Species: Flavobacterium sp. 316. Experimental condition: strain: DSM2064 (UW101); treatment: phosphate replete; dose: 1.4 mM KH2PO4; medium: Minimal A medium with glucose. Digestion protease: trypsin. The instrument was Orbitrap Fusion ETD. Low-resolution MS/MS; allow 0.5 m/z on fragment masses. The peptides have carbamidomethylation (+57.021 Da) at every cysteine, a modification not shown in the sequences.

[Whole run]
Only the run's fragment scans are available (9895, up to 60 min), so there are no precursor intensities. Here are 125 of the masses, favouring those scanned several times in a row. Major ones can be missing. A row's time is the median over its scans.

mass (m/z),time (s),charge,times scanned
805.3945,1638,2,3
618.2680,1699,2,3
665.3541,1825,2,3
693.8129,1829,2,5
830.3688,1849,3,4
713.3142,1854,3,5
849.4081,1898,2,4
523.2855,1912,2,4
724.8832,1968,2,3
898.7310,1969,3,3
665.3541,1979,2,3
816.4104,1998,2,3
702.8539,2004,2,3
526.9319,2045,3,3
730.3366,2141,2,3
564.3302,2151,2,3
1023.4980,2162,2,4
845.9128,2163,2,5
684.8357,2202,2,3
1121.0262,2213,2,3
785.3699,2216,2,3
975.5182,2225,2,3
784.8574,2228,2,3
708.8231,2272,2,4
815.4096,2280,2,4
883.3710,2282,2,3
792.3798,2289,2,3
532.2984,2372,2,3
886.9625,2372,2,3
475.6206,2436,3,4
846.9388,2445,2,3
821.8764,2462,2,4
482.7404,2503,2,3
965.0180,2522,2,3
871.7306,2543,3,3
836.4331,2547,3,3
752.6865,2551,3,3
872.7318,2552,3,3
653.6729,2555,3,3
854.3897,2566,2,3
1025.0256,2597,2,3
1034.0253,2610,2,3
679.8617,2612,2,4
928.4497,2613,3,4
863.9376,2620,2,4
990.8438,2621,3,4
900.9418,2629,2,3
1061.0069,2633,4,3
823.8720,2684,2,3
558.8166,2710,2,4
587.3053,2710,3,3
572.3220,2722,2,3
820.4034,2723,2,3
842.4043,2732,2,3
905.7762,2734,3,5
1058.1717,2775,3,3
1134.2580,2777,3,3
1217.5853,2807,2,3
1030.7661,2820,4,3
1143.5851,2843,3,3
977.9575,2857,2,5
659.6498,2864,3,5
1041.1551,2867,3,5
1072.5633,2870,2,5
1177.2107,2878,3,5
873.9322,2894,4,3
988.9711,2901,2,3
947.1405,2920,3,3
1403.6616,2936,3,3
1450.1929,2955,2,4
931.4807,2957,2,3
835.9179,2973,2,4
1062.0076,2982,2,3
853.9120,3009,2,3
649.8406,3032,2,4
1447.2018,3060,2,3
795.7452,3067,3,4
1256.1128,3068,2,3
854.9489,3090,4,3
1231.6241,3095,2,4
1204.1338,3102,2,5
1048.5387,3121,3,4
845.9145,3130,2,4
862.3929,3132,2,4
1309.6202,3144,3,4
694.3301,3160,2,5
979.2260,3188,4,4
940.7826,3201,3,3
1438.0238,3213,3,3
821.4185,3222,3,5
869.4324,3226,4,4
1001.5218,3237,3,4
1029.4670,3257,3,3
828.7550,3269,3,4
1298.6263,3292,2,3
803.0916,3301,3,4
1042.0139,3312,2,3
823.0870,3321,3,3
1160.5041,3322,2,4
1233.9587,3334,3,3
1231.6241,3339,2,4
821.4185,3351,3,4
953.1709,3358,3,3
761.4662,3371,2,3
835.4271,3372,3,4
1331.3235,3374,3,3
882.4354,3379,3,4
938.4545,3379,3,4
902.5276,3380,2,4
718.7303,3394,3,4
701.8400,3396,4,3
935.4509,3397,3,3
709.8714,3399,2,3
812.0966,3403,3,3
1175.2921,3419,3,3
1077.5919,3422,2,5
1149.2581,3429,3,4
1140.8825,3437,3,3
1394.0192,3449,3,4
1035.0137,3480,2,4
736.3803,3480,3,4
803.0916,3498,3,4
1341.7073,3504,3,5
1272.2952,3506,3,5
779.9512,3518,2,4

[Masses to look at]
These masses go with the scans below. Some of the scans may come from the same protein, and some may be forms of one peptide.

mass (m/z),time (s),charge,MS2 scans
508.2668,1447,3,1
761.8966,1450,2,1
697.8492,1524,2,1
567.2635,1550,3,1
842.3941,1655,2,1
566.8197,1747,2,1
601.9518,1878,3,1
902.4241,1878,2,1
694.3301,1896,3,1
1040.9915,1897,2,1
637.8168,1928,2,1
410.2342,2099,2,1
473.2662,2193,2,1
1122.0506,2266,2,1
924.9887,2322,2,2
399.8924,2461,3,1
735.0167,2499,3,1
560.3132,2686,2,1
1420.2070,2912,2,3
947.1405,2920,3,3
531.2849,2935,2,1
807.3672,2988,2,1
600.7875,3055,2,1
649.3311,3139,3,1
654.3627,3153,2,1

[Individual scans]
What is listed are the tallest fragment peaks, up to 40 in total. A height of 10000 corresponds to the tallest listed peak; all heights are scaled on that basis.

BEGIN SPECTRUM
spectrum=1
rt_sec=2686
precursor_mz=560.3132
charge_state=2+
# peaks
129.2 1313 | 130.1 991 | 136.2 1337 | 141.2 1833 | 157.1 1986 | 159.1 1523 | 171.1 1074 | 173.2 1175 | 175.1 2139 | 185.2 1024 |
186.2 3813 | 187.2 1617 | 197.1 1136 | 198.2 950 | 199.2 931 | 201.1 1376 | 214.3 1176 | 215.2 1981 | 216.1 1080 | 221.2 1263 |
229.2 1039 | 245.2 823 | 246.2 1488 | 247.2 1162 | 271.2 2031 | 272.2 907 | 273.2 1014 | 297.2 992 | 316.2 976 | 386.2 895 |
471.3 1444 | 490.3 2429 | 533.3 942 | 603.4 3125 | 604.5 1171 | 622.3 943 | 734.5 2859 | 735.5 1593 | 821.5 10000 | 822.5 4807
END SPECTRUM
Plausible peptides:
1. KGAEVTM[Oxidation]VIR (0.60)
Source protein: Ferredoxin--NADP reductase (BB050_03704, A0AAC9GL17, Flavobacterium anhuiense), if the peptide is right
Identified fragments: 157.1 is y1-H2O | 175.1 is y1 | 186.2 is b2 | 229.2 is a3 | 271.2 is y2-NH3 | 386.2 is b4 | 734.5 is y6 | 735.5 is y6 isotope

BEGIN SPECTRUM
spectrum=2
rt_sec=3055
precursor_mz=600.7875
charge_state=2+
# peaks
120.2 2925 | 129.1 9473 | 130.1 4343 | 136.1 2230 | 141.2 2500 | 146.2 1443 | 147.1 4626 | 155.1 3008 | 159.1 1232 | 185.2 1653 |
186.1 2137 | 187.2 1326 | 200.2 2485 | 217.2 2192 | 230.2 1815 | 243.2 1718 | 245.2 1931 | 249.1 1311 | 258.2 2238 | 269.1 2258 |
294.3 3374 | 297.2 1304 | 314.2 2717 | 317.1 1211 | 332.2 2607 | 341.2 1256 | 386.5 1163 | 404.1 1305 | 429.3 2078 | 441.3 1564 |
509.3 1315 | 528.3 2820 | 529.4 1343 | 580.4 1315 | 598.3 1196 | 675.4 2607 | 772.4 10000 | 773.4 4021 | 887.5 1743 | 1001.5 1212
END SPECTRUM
Plausible peptides:
1. AGANDPFSFFK (0.99)
Source protein: TonB-linked outer membrane protein, SusC/RagA family (SAMN02927916_3564, A0ABY0M307, Flavobacterium anhuiense)
Identified fragments: 120.2 is imm F | 129.1 is b2 | 147.1 is y1 | 200.2 is b3 | 294.3 is y2 | 297.2 is b4-NH3 | 314.2 is b4 | 429.3 is b5 | 441.3 is y3 | 509.3 is b6-NH3 | 528.3 is y4 | 529.4 is y4 isotope | 675.4 is y5 | 772.4 is y6 | 773.4 is y6 isotope | 887.5 is y7 | 1001.5 is y8

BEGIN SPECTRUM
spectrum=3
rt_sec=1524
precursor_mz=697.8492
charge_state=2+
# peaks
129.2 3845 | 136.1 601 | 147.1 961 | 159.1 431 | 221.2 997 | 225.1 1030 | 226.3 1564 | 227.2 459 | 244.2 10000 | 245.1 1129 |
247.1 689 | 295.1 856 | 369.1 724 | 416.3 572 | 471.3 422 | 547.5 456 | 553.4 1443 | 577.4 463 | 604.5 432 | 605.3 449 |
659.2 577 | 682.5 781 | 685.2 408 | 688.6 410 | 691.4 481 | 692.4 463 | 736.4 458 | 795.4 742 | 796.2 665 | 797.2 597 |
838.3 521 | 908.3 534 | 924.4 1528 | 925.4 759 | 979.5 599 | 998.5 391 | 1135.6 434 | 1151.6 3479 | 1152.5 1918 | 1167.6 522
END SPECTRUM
Plausible peptides:
1. KVEIEHENGDPK (0.99)
Source protein: Mannonate dehydratase (uxuA, A0A444VW46, Flavobacterium anhuiense)
Identified fragments: 129.2 is y1-H2O | 147.1 is y1 | 226.3 is y2-H2O | 244.2 is y2 | 416.3 is y4 | 659.2 is y6 | 736.4 is b6 | 979.5 is b8 | 1151.6 is b10 | 1152.5 is b10 isotope | 1167.6 is y10

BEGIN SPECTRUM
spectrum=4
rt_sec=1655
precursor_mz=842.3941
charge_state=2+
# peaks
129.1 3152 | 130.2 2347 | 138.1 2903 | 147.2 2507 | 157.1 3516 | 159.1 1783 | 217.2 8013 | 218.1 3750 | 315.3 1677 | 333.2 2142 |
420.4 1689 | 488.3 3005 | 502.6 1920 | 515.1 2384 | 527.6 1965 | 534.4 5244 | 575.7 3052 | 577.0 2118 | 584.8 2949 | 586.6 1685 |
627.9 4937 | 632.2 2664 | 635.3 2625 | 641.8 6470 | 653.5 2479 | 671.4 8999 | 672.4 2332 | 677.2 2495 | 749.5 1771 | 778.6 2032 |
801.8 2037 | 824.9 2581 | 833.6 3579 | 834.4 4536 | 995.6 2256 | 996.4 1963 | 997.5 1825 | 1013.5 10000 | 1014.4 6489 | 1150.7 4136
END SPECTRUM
Plausible peptides:
1. KGFNSHPMNHGGSWK (0.99)
Source protein: UPF0173 metal-dependent hydrolase SAMN02927916_1956 (SAMN02927916_1956, A0ABY0LMW0, Flavobacterium anhuiense)
Identified fragments: 129.1 is y1-H2O | 147.2 is y1 | 159.1 is imm W | 315.3 is b3-H2O or y2-H2O | 333.2 is y2 or b3 | 420.4 is y3 | 534.4 is y5 or b5 | 575.7 is y10++ or b10++ | 653.5 is b6-H2O or y6-H2O | 671.4 is y6 or b6 | 778.6 is y14++ | 833.6 is parent-H2O++ | 995.6 is b9-H2O or y9-H2O | 1013.5 is y9 | 1014.4 is y9 isotope | 1150.7 is y10

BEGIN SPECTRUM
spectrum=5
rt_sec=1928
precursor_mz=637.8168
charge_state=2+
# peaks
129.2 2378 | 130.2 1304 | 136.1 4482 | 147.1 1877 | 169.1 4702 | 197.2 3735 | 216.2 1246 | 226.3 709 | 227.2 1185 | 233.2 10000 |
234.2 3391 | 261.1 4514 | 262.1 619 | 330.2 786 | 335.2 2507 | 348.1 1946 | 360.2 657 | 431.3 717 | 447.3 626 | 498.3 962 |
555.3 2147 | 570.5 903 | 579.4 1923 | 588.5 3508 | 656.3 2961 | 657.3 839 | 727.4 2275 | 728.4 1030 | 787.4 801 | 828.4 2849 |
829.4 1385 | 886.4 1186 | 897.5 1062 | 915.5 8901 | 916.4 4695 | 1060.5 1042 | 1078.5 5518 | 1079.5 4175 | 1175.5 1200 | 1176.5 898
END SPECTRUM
Plausible peptides:
1. VPYSTATGYTSK (0.99)
Source protein: TonB-linked outer membrane protein, SusC/RagA family (SAMN02927916_3564, A0ABY0M307, Flavobacterium anhuiense)
Identified fragments: 129.2 is y1-H2O | 136.1 is imm Y | 147.1 is y1 | 169.1 is a2 | 197.2 is b2 | 216.2 is y2-H2O | 234.2 is y2 | 335.2 is y3 | 360.2 is b3 | 447.3 is b4 | 498.3 is y4 | 555.3 is y5 | 579.4 is y11-H2O++ | 588.5 is y11++ | 656.3 is y6 | 657.3 is y6 isotope | 727.4 is y7 | 728.4 is y7 isotope | 828.4 is y8 | 829.4 is y8 isotope | 897.5 is y9-H2O | 915.5 is y9 | 916.4 is y9 isotope | 1060.5 is y10-H2O | 1078.5 is y10 | 1079.5 is y10 isotope | 1175.5 is y11 | 1176.5 is y11 isotope

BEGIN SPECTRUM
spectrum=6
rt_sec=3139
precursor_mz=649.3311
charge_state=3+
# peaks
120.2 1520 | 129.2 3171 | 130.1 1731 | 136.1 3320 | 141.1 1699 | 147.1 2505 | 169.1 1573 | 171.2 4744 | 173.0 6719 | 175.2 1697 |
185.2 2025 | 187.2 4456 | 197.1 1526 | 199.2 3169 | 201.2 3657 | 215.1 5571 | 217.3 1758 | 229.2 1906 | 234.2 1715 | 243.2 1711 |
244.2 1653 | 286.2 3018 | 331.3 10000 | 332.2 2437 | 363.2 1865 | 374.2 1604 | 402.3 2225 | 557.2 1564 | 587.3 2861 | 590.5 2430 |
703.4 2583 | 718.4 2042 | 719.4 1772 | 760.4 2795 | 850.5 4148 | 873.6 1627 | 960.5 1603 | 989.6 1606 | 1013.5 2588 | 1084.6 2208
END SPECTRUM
Plausible peptides:
1. VVSTEEDLIELMNAAPSK (0.99)
Source protein: a variant or close relative of Mannonate dehydratase (uxuA, A0A444VW46, Flavobacterium anhuiense)
Identified fragments: 129.2 is y1-H2O | 147.1 is y1 | 171.2 is a2 | 199.2 is b2 | 234.2 is y2 | 286.2 is b3 | 331.3 is y3 | 402.3 is y4 | 587.3 is y6 | 718.4 is y7 | 760.4 is b7 | 960.5 is y9

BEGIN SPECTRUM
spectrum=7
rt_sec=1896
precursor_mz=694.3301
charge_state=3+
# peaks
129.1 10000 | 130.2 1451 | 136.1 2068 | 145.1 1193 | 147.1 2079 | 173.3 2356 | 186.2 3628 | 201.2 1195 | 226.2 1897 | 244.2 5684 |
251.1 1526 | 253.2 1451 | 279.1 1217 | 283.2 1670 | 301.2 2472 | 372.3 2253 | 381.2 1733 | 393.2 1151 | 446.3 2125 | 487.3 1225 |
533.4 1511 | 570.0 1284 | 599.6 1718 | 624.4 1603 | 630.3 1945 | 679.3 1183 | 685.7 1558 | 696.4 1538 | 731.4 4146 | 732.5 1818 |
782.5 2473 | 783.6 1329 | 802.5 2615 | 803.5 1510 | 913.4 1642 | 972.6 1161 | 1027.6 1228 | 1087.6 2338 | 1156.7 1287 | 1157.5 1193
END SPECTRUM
Plausible peptides:
1. GKDYNFTVENM[Oxidation]AAHDKPK (0.98)
Source protein: Putative outermembrane protein (NU08_4469, A0A444VSC7, Flavobacterium anhuiense)
Identified fragments: 129.1 is y1-H2O | 136.1 is imm Y | 147.1 is y1 | 186.2 is b2 | 226.2 is y2-H2O | 244.2 is y2 | 283.2 is b3-H2O | 301.2 is b3 | 372.3 is y3 | 446.3 is b4-H2O | 487.3 is y4 | 624.4 is y5 | 913.4 is y8 | 1027.6 is y9 | 1156.7 is y10

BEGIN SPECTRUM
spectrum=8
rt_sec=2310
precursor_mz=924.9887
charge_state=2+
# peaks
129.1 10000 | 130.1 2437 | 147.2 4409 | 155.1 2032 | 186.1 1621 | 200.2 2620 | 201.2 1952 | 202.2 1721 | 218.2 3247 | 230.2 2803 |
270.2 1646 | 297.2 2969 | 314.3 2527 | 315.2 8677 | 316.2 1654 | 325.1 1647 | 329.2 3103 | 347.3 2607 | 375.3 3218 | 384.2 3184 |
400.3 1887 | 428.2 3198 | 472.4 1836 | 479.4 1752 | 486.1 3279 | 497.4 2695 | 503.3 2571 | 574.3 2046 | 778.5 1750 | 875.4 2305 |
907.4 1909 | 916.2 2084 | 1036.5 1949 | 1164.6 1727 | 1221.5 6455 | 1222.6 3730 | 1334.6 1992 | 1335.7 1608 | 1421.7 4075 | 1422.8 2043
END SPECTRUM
Plausible peptides: unassigned

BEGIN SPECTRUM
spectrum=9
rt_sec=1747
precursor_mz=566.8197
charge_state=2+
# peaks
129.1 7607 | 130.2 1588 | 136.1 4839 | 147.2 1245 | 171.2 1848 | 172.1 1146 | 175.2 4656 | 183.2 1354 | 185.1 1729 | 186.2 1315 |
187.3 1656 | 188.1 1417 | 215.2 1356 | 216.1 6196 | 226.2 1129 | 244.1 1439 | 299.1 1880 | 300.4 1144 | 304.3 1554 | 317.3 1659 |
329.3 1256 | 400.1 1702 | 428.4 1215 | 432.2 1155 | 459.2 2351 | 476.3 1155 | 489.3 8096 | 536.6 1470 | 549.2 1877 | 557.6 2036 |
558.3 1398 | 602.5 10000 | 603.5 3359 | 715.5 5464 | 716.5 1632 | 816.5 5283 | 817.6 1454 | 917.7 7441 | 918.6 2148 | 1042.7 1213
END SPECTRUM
Plausible peptides:
1. TNTTILGKER (0.75)
2. TNTTLLGKER (0.20)
The I/L forms fit the peaks equally well.
Source protein: Putative outermembrane protein (NU08_4469, A0A444VSC7, Flavobacterium anhuiense)
Identified fragments under the best match: 175.2 is y1 | 216.1 is b2 | 299.1 is b3-H2O | 304.3 is y2 | 317.3 is b3 | 432.2 is y3 | 489.3 is y4 | 602.5 is y5 | 603.5 is y5 isotope | 715.5 is y6 | 716.5 is y6 isotope | 816.5 is y7 | 817.6 is y7 isotope | 917.7 is y8 | 918.6 is y8 isotope

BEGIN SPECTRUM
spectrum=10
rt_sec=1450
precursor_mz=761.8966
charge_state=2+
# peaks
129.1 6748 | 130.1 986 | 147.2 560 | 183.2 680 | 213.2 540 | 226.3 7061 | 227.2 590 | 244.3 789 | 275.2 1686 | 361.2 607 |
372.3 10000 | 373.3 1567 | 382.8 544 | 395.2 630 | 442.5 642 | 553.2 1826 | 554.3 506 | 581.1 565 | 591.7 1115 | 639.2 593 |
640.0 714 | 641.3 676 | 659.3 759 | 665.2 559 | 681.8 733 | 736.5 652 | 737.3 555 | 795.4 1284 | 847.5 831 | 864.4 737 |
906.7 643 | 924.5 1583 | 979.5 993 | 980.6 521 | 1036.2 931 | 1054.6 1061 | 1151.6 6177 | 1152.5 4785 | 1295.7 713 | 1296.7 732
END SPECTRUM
Relative to scan 3, the neutral mass is about 128.09 Da heavier. Recurring here: that scan's b6, b8, b10 and y1. Shifted by that mass: scan 3's y2 to 372.3 (y3 here), y10 to 1295.7 (y11 here).
Plausible peptides:
1. KVEIEHENGDPKK (0.99)
Source protein: Mannonate dehydratase (uxuA, A0A444VW46, Flavobacterium anhuiense)
Identified fragments: 129.1 is y1-H2O | 147.2 is y1 | 275.2 is y2 | 372.3 is y3 | 373.3 is y3 isotope | 442.5 is a4 | 641.3 is y6-NH3 | 736.5 is b6 | 847.5 is b7-H2O | 924.5 is y8 | 979.5 is b8 | 980.6 is b8 isotope | 1151.6 is b10 | 1152.5 is b10 isotope | 1295.7 is y11

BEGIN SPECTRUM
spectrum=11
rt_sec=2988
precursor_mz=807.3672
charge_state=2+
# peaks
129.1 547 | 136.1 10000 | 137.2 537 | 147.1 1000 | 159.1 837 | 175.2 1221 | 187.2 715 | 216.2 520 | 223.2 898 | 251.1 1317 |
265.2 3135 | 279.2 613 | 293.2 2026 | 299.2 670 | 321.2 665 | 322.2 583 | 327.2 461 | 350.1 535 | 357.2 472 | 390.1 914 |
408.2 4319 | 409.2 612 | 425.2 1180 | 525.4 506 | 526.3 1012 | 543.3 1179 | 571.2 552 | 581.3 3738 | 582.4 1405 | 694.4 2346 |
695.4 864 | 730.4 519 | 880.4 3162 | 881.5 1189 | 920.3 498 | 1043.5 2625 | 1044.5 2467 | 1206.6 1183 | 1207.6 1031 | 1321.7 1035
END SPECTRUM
Plausible peptides:
1. YEDYYWIGVSYR (0.99)
Source protein: Bacteroidetes-specific putative membrane protein (NU08_2867, A0A444VWN1, Flavobacterium anhuiense)
Identified fragments: 159.1 is imm W | 175.2 is y1 | 265.2 is a2 | 293.2 is b2 | 321.2 is y2-NH3 | 390.1 is b3-H2O | 408.2 is b3 | 409.2 is b3 isotope | 425.2 is y3 | 543.3 is a4 | 571.2 is b4 | 581.3 is y5 | 582.4 is y5 isotope | 694.4 is y6 | 695.4 is y6 isotope | 880.4 is y7 | 881.5 is y7 isotope | 920.3 is b6 | 1043.5 is y8 | 1206.6 is y9 | 1207.6 is y9 isotope | 1321.7 is y10

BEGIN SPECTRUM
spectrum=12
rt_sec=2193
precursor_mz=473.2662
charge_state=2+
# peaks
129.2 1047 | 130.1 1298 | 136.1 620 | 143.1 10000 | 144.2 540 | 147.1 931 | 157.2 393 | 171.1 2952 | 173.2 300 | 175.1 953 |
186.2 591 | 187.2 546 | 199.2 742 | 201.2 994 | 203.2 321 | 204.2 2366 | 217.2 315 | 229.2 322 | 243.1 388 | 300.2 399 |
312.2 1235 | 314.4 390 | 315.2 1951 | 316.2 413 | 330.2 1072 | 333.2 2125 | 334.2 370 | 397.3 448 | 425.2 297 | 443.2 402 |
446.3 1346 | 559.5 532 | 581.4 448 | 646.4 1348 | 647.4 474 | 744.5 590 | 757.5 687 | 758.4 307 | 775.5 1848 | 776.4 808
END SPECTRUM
Plausible peptides:
1. AVESLIEGK (0.75)
2. AVESLLEGK (0.20)
The I/L forms fit the peaks equally well.
Source protein: ATP-dependent 6-phosphofructokinase (pfkA, A0A1G5HEW4, Flavobacterium anhuiense)
Identified fragments under the best match: 129.2 is y1-H2O | 130.1 is y1-NH3 | 143.1 is a2 | 147.1 is y1 | 171.1 is b2 | 186.2 is y2-H2O | 204.2 is y2 | 300.2 is b3 | 315.2 is y3-H2O | 333.2 is y3 | 446.3 is y4 | 559.5 is y5 | 646.4 is y6 | 647.4 is y6 isotope | 757.5 is y7-H2O | 775.5 is y7 | 776.4 is y7 isotope

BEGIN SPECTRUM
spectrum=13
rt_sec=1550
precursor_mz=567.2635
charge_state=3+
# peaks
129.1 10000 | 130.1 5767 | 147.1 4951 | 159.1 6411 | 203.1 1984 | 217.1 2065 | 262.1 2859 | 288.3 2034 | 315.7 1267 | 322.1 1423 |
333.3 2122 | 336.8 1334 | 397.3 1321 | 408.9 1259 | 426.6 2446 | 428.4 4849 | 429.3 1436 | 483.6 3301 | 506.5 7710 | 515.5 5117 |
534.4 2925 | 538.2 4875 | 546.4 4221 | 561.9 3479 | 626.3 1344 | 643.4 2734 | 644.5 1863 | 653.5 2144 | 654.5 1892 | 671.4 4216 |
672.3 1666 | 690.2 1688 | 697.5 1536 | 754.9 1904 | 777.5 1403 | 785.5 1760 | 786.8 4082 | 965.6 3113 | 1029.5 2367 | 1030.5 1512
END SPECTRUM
Plausible peptides:
1. KGFNSHPM[Oxidation]NHGGSWK (0.99)
Source protein: UPF0173 metal-dependent hydrolase SAMN02927916_1956 (SAMN02927916_1956, A0ABY0LMW0, Flavobacterium anhuiense)
Identified fragments: 129.1 is y1-H2O | 147.1 is y1 | 159.1 is imm W | 333.3 is y2 or b3 | 408.9 is b11+++ | 506.5 is b9-H2O++ or y9-H2O++ | 515.5 is y9++ or b9++ | 534.4 is y5 or b5 | 643.4 is a6 | 653.5 is b6-H2O or y6-H2O | 671.4 is y6 or b6 | 777.5 is b14++ or y14-H2O++ | 785.5 is y7 | 786.8 is y14++ | 1029.5 is y9 or b9

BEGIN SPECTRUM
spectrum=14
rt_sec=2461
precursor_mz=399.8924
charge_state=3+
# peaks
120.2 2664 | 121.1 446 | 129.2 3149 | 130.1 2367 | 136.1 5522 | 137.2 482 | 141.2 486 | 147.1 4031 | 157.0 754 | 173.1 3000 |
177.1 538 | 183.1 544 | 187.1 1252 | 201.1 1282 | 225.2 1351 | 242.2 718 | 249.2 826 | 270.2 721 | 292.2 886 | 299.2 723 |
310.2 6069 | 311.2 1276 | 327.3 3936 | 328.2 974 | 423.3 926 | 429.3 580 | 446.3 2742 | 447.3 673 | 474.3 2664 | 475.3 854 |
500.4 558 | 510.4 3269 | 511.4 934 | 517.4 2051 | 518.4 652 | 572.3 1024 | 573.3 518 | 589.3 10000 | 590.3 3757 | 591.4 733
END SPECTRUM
Plausible peptides:
1. R[Methyl]VGFDVSLYK (0.80)
Source protein: TonB-linked outer membrane protein, SusC/RagA family (SAMN02927916_3564, A0ABY0M307, Flavobacterium anhuiense), if the peptide is right
Identified fragments: 120.2 is imm F | 129.2 is y1-H2O | 136.1 is imm Y | 147.1 is y1 | 242.2 is a2 | 270.2 is b2 | 292.2 is y2-H2O | 299.2 is a3 | 310.2 is y2 | 327.3 is b3 | 423.3 is y3 | 446.3 is a4 | 474.3 is b4 | 475.3 is b4 isotope | 510.4 is y4 | 511.4 is y4 isotope | 517.4 is b9-H2O++ | 572.3 is b5-NH3 | 573.3 is b5-NH3 isotope | 589.3 is b5 | 590.3 is b5 isotope

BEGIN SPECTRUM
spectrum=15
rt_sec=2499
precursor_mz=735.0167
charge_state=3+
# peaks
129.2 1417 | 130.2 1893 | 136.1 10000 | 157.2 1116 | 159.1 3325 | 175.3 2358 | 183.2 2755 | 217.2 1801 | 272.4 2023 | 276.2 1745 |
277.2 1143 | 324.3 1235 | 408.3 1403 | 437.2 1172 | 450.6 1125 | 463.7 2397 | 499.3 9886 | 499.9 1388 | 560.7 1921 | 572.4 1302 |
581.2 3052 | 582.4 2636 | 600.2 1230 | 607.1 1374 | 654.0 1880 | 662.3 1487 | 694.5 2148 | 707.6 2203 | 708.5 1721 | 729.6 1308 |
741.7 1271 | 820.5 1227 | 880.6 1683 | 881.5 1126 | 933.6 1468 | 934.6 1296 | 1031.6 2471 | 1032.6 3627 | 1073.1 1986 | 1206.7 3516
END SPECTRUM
Against scan 11, the neutral mass is about 589.31 Da heavier. Recurring here: scan 11's y1, y6, y7 and y9.
Plausible peptides:
1. RYNRYEDYYWIGVSYR (0.90)
Source protein: Bacteroidetes-specific putative membrane protein (NU08_2867, A0A444VWN1, Flavobacterium anhuiense)
Identified fragments: 129.2 is a1 | 136.1 is imm Y | 157.2 is y1-H2O | 159.1 is imm W | 175.3 is y1 | 408.3 is y3-NH3 | 499.3 is b7++ | 560.7 is b12+++ | 581.2 is b8++ or y5 | 662.3 is b9++ | 694.5 is y6 | 880.6 is y7 | 881.5 is y7 isotope | 933.6 is b14++ or y14-H2O++ | 1206.7 is y9

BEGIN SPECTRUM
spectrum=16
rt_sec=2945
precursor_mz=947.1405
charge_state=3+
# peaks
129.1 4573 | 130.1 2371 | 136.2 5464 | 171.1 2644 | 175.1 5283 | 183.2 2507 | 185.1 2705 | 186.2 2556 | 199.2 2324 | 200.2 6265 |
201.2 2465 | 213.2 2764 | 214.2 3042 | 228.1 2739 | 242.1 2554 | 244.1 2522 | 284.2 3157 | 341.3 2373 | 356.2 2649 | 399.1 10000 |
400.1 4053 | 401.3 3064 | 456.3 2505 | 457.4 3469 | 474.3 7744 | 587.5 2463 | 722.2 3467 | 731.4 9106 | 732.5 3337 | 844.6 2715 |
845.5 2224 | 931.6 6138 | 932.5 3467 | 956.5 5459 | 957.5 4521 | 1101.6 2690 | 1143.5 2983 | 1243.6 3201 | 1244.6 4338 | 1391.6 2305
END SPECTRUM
Plausible peptides:
1. NLPDADPESGLGSNVGSQGLSIGSLPTTR (0.90)
Source protein: TonB-linked outer membrane protein, SusC/RagA family (SAMN02927916_3564, A0ABY0M307, Flavobacterium anhuiense)
Identified fragments: 175.1 is y1 | 200.2 is a2 | 228.1 is b2 | 456.3 is y4-H2O | 474.3 is y4 | 587.5 is y5 | 731.4 is y7 | 732.5 is y7 isotope | 844.6 is y8 | 931.6 is y9 | 932.5 is y9 isotope | 1101.6 is y11

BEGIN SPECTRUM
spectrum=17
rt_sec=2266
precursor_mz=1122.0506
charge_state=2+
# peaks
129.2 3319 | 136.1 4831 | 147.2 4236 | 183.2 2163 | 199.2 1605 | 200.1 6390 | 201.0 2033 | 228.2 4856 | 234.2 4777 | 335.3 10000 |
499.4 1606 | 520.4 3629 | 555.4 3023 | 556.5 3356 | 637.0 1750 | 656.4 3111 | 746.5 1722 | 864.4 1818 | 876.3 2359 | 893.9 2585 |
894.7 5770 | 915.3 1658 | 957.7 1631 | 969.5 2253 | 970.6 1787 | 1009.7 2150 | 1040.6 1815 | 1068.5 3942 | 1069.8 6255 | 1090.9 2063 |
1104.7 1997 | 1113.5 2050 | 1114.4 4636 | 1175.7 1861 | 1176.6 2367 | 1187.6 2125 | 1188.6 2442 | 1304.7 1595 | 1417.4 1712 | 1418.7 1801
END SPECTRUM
Plausible peptides: unidentified

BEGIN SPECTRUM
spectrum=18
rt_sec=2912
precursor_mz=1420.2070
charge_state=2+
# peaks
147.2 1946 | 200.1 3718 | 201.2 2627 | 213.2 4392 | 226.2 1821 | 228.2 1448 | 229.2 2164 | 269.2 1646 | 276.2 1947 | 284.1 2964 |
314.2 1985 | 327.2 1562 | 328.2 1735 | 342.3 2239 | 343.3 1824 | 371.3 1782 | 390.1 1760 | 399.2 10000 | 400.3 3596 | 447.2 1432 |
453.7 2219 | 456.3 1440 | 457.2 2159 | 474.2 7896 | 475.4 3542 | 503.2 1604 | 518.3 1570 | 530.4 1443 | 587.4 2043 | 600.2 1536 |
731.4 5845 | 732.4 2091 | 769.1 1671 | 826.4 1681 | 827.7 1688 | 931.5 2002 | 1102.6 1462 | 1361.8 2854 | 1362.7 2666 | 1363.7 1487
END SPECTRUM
Same neutral mass as scan 16, in a different charge state. The peaks in common include that scan's b2, y4, y5, y7 and y9.
Plausible peptides:
1. NLPDADPESGLGSNVGSQGLSIGSLPTTR (0.60)
Source protein: TonB-linked outer membrane protein, SusC/RagA family (SAMN02927916_3564, A0ABY0M307, Flavobacterium anhuiense), if the peptide is right
Identified fragments: 200.1 is a2 | 228.2 is b2 | 276.2 is y2 | 456.3 is y4-H2O | 457.2 is y4-NH3 | 474.2 is y4 | 587.4 is y5 | 731.4 is y7 | 732.4 is y7 isotope | 826.4 is y8-H2O | 931.5 is y9

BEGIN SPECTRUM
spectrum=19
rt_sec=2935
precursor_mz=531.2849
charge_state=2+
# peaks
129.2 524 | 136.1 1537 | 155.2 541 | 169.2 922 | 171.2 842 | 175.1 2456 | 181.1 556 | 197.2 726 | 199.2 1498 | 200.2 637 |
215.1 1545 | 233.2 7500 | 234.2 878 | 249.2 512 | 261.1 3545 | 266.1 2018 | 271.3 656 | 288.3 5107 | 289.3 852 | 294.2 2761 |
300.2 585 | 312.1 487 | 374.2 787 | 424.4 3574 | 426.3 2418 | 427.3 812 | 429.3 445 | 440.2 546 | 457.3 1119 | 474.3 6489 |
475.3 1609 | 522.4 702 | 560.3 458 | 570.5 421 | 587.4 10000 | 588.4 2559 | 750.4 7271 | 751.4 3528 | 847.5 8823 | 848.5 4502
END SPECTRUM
Plausible peptides:
1. [Acetyl]-ATPYLGEIR (0.99)
Source protein: Microcystin-dependent protein (SAMN02927916_0064, A0ABY0M4U6, Flavobacterium anhuiense)
Identified fragments: 136.1 is imm Y | 175.1 is y1 | 197.2 is b2-H2O | 215.1 is b2 | 271.3 is y2-NH3 | 288.3 is y2 | 294.2 is b3-H2O | 312.1 is b3 | 424.4 is y7++ | 457.3 is b4-H2O or y4-NH3 | 474.3 is y4 | 522.4 is parent-H2O++ | 560.3 is a5 | 587.4 is y5 | 750.4 is y6 | 751.4 is y6 isotope | 847.5 is y7 | 848.5 is y7 isotope

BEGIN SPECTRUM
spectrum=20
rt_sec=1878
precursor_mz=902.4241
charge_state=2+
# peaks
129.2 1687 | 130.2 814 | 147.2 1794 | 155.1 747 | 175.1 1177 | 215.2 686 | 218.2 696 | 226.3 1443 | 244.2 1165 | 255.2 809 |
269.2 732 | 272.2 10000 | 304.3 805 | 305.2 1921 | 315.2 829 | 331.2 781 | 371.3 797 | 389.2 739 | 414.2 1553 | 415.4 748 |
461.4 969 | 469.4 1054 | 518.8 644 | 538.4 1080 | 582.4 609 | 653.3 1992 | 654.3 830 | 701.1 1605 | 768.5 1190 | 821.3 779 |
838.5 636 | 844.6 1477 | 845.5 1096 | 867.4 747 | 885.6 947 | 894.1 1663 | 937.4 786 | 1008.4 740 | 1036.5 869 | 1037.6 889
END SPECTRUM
Plausible peptides:
1. ERHDDFHVSGYGVSAK (0.99)
Source protein: Putative outermembrane protein (NU08_4469, A0A444VSC7, Flavobacterium anhuiense)
Identified fragments: 129.2 is y1-H2O | 147.2 is y1 | 218.2 is y2 | 269.2 is b2-NH3 | 305.2 is y3 | 461.4 is y5 | 518.8 is b8++ | 538.4 is b4 | 653.3 is b5 | 654.3 is b5 isotope | 701.1 is b12++ | 768.5 is y8 | 867.4 is y9 | 937.4 is b7 | 1008.4 is a8 | 1036.5 is b8

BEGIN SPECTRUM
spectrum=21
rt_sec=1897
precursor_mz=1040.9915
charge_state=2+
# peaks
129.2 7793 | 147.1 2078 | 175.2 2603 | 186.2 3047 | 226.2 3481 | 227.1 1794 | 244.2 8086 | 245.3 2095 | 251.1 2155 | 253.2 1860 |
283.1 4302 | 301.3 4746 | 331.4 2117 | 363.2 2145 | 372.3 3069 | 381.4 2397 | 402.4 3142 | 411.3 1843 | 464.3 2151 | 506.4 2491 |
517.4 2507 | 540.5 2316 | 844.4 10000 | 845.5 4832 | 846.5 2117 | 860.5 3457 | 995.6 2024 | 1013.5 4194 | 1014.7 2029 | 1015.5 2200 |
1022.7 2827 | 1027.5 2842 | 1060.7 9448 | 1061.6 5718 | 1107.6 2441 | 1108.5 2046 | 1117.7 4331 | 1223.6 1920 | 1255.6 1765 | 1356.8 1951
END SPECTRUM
The same neutral mass as scan 7, in a different charge state and at about the same time. Shared peaks include that scan's b2, b3, y1, y2, y3 and y9.
Plausible peptides:
1. GKDYNFTVENM[Oxidation]AAHDKPK (0.99)
Source protein: Putative outermembrane protein (NU08_4469, A0A444VSC7, Flavobacterium anhuiense)
Identified fragments: 129.2 is y1-H2O | 147.1 is y1 | 186.2 is b2 | 226.2 is y2-H2O | 244.2 is y2 | 283.1 is b3-H2O | 301.3 is b3 | 372.3 is y3 | 464.3 is b4 | 1027.5 is y9 | 1255.6 is y11 | 1356.8 is y12

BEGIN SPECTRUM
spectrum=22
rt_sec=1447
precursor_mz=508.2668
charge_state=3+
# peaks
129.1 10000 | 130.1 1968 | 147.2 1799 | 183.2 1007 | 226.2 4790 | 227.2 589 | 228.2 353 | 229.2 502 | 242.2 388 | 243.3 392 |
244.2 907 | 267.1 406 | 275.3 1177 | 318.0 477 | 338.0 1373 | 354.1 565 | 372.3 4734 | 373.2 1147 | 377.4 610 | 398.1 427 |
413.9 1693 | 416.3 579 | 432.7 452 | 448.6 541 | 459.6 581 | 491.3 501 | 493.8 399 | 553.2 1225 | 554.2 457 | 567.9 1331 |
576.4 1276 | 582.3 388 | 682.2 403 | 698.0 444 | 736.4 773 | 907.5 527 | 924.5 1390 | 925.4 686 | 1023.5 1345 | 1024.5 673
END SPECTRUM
Same neutral mass as scan 10, in a different charge state and at about the same time. The peaks in common include scan 10's b6, y1, y2, y3 and y8.
Plausible peptides:
1. KVEIEHENGDPKK (0.99)
Source protein: Mannonate dehydratase (uxuA, A0A444VW46, Flavobacterium anhuiense)
Identified fragments: 129.1 is y1-H2O | 147.2 is y1 | 244.2 is y4++ | 275.3 is y2 | 372.3 is y3 | 373.2 is y3 isotope | 576.4 is b10++ | 582.3 is b5-NH3 | 698.0 is y12++ | 736.4 is b6 | 907.5 is y8-NH3 | 924.5 is y8 | 925.4 is y8 isotope

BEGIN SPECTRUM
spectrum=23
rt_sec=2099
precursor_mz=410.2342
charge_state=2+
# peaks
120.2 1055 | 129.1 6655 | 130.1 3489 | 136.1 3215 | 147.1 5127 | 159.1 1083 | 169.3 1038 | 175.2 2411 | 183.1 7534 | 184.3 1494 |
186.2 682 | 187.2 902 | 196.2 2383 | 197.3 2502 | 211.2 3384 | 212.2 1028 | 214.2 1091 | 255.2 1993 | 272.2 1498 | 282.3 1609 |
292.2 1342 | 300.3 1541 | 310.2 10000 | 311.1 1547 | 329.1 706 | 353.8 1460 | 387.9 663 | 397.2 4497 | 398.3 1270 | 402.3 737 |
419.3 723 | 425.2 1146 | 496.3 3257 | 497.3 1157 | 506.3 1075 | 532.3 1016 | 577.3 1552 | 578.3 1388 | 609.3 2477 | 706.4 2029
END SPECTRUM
Plausible peptides:
1. IPIADYK (0.99)
Source protein: PKD domain-containing protein (SAMN02927916_3790, A0ABY0M0J6, Flavobacterium anhuiense)
Identified fragments: 129.1 is y1-H2O | 136.1 is imm Y | 147.1 is y1 | 183.1 is a2 | 211.2 is b2 | 292.2 is y2-H2O | 310.2 is y2 | 353.8 is y6++ | 425.2 is y3 | 496.3 is y4 | 497.3 is y4 isotope | 609.3 is y5 | 706.4 is y6

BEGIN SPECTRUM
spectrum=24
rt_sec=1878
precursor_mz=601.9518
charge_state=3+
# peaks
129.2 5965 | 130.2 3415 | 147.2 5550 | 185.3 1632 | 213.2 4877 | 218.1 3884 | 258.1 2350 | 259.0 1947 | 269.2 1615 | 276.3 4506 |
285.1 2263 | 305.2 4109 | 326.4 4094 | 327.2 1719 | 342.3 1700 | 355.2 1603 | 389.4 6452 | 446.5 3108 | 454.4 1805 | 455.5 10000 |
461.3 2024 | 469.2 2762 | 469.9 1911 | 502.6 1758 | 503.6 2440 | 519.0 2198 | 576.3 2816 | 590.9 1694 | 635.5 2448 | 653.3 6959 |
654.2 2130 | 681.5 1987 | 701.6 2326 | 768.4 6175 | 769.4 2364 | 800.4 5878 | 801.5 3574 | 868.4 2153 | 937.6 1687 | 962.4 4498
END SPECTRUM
The same neutral mass as scan 20, in a different charge state and at about the same time. Recurring here: that scan's b5, b8++, y1, y2, y3, y5 and y8.
Plausible peptides:
1. ERHDDFHVSGYGVSAK (0.99)
Source protein: Putative outermembrane protein (NU08_4469, A0A444VSC7, Flavobacterium anhuiense)
Identified fragments: 129.2 is y1-H2O | 147.2 is y1 | 218.1 is y2 | 258.1 is a2 | 269.2 is b2-NH3 | 305.2 is y3 | 327.2 is b5++ | 461.3 is y5 | 469.2 is b7++ | 502.6 is y10++ | 519.0 is b8++ | 576.3 is y11++ | 590.9 is b10++ | 653.3 is b5 | 654.2 is b5 isotope | 681.5 is y7 | 768.4 is y8 | 769.4 is y8 isotope | 800.4 is b6 | 801.5 is b6 isotope

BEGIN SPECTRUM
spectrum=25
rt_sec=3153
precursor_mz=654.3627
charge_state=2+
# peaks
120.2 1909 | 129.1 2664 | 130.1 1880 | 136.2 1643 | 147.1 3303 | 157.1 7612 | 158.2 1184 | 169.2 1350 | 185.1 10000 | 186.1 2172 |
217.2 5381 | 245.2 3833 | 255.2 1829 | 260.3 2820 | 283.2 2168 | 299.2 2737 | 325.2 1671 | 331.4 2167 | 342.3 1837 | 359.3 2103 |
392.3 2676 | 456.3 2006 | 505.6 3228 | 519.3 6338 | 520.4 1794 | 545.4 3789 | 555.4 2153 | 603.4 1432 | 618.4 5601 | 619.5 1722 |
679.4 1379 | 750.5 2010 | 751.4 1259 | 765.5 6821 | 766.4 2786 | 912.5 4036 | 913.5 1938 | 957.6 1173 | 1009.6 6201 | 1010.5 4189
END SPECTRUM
Plausible peptides:
1. LANPFFVGMAIK (0.99)
Source protein: Beta-xylanase (NU08_4555, A0A444VS20, Flavobacterium anhuiense)
Identified fragments: 120.2 is imm F | 129.1 is y1-H2O | 147.1 is y1 | 157.1 is a2 | 185.1 is b2 | 260.3 is y2 | 299.2 is b3 | 331.4 is y3 | 505.6 is y9++ | 519.3 is y5 | 520.4 is y5 isotope | 618.4 is y6 | 619.5 is y6 isotope | 765.5 is y7 | 766.4 is y7 isotope | 912.5 is y8 | 913.5 is y8 isotope | 1009.6 is y9 | 1010.5 is y9 isotope

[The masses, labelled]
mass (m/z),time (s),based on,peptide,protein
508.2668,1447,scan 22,KVEIEHENGDPKK,uxuA
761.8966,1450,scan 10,KVEIEHENGDPKK,uxuA
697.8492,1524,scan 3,KVEIEHENGDPK,uxuA
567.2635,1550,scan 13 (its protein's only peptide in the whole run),KGFNSHPM[Oxidation]NHGGSWK,UPF0173 metal-dependent hydrolase SAMN02927916_1956 (A0ABY0LMW0) (rests on one peptide)
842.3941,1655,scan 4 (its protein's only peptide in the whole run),KGFNSHPMNHGGSWK,UPF0173 metal-dependent hydrolase SAMN02927916_1956 (A0ABY0LMW0) (rests on one peptide)
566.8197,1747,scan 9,TNTTILGKER (I or L uncertain),Putative outermembrane protein (A0A444VSC7)
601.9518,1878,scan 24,ERHDDFHVSGYGVSAK,Putative outermembrane protein (A0A444VSC7)
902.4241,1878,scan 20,ERHDDFHVSGYGVSAK,Putative outermembrane protein (A0A444VSC7)
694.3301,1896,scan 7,GKDYNFTVENM[Oxidation]AAHDKPK,Putative outermembrane protein (A0A444VSC7)
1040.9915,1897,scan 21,GKDYNFTVENM[Oxidation]AAHDKPK,Putative outermembrane protein (A0A444VSC7)
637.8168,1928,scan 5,VPYSTATGYTSK,"TonB-linked outer membrane protein, SusC/RagA family (A0ABY0M307)"
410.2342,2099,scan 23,IPIADYK,PKD domain-containing protein (A0ABY0M0J6)
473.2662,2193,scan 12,AVESLIEGK (I or L uncertain),pfkA
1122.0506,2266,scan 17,not assigned,-
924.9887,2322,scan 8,not assigned,-
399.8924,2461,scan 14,R[Methyl]VGFDVSLYK (uncertain),"TonB-linked outer membrane protein, SusC/RagA family (A0ABY0M307), if the peptide is right"
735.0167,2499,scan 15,RYNRYEDYYWIGVSYR,Bacteroidetes-specific putative membrane protein (A0A444VWN1)
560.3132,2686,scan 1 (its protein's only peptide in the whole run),KGAEVTM[Oxidation]VIR (uncertain),"Ferredoxin--NADP reductase (A0AAC9GL17), if the peptide is right (rests on one peptide)"
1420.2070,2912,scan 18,NLPDADPESGLGSNVGSQGLSIGSLPTTR (uncertain),"TonB-linked outer membrane protein, SusC/RagA family (A0ABY0M307), if the peptide is right"
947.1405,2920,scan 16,NLPDADPESGLGSNVGSQGLSIGSLPTTR,"TonB-linked outer membrane protein, SusC/RagA family (A0ABY0M307)"
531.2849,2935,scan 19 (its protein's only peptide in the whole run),[Acetyl]-ATPYLGEIR,Microcystin-dependent protein (A0ABY0M4U6) (rests on one peptide)
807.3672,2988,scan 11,YEDYYWIGVSYR,Bacteroidetes-specific putative membrane protein (A0A444VWN1)
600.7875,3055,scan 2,AGANDPFSFFK,"TonB-linked outer membrane protein, SusC/RagA family (A0ABY0M307)"
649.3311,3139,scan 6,VVSTEEDLIELMNAAPSK,a variant or close relative of uxuA
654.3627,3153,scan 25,LANPFFVGMAIK,Beta-xylanase (A0A444VS20)

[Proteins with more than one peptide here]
- Scans 2, 5 and 16: 3 peptides of TonB-linked outer membrane protein, SusC/RagA family (SAMN02927916_3564, A0ABY0M307, Flavobacterium anhuiense). These scans cover residues 349-359, 777-788 and 1046-1074 of its 1084 residues. Scans 14 and 18 may belong here too.
- Scans 3, 6, 10 and 22: 3 peptides of Mannonate dehydratase (uxuA, A0A444VW46, Flavobacterium anhuiense) or of its close relatives.
- Scans 7, 9, 20, 21 and 24: 3 peptides of Putative outermembrane protein (NU08_4469, A0A444VSC7, Flavobacterium anhuiense). These scans cover residues 56-73 and 222-245 of its 301 residues.
- Scans 11 and 15: 2 peptides of Bacteroidetes-specific putative membrane protein (NU08_2867, A0A444VWN1, Flavobacterium anhuiense). These scans cover residues 252-267 of its 335 residues.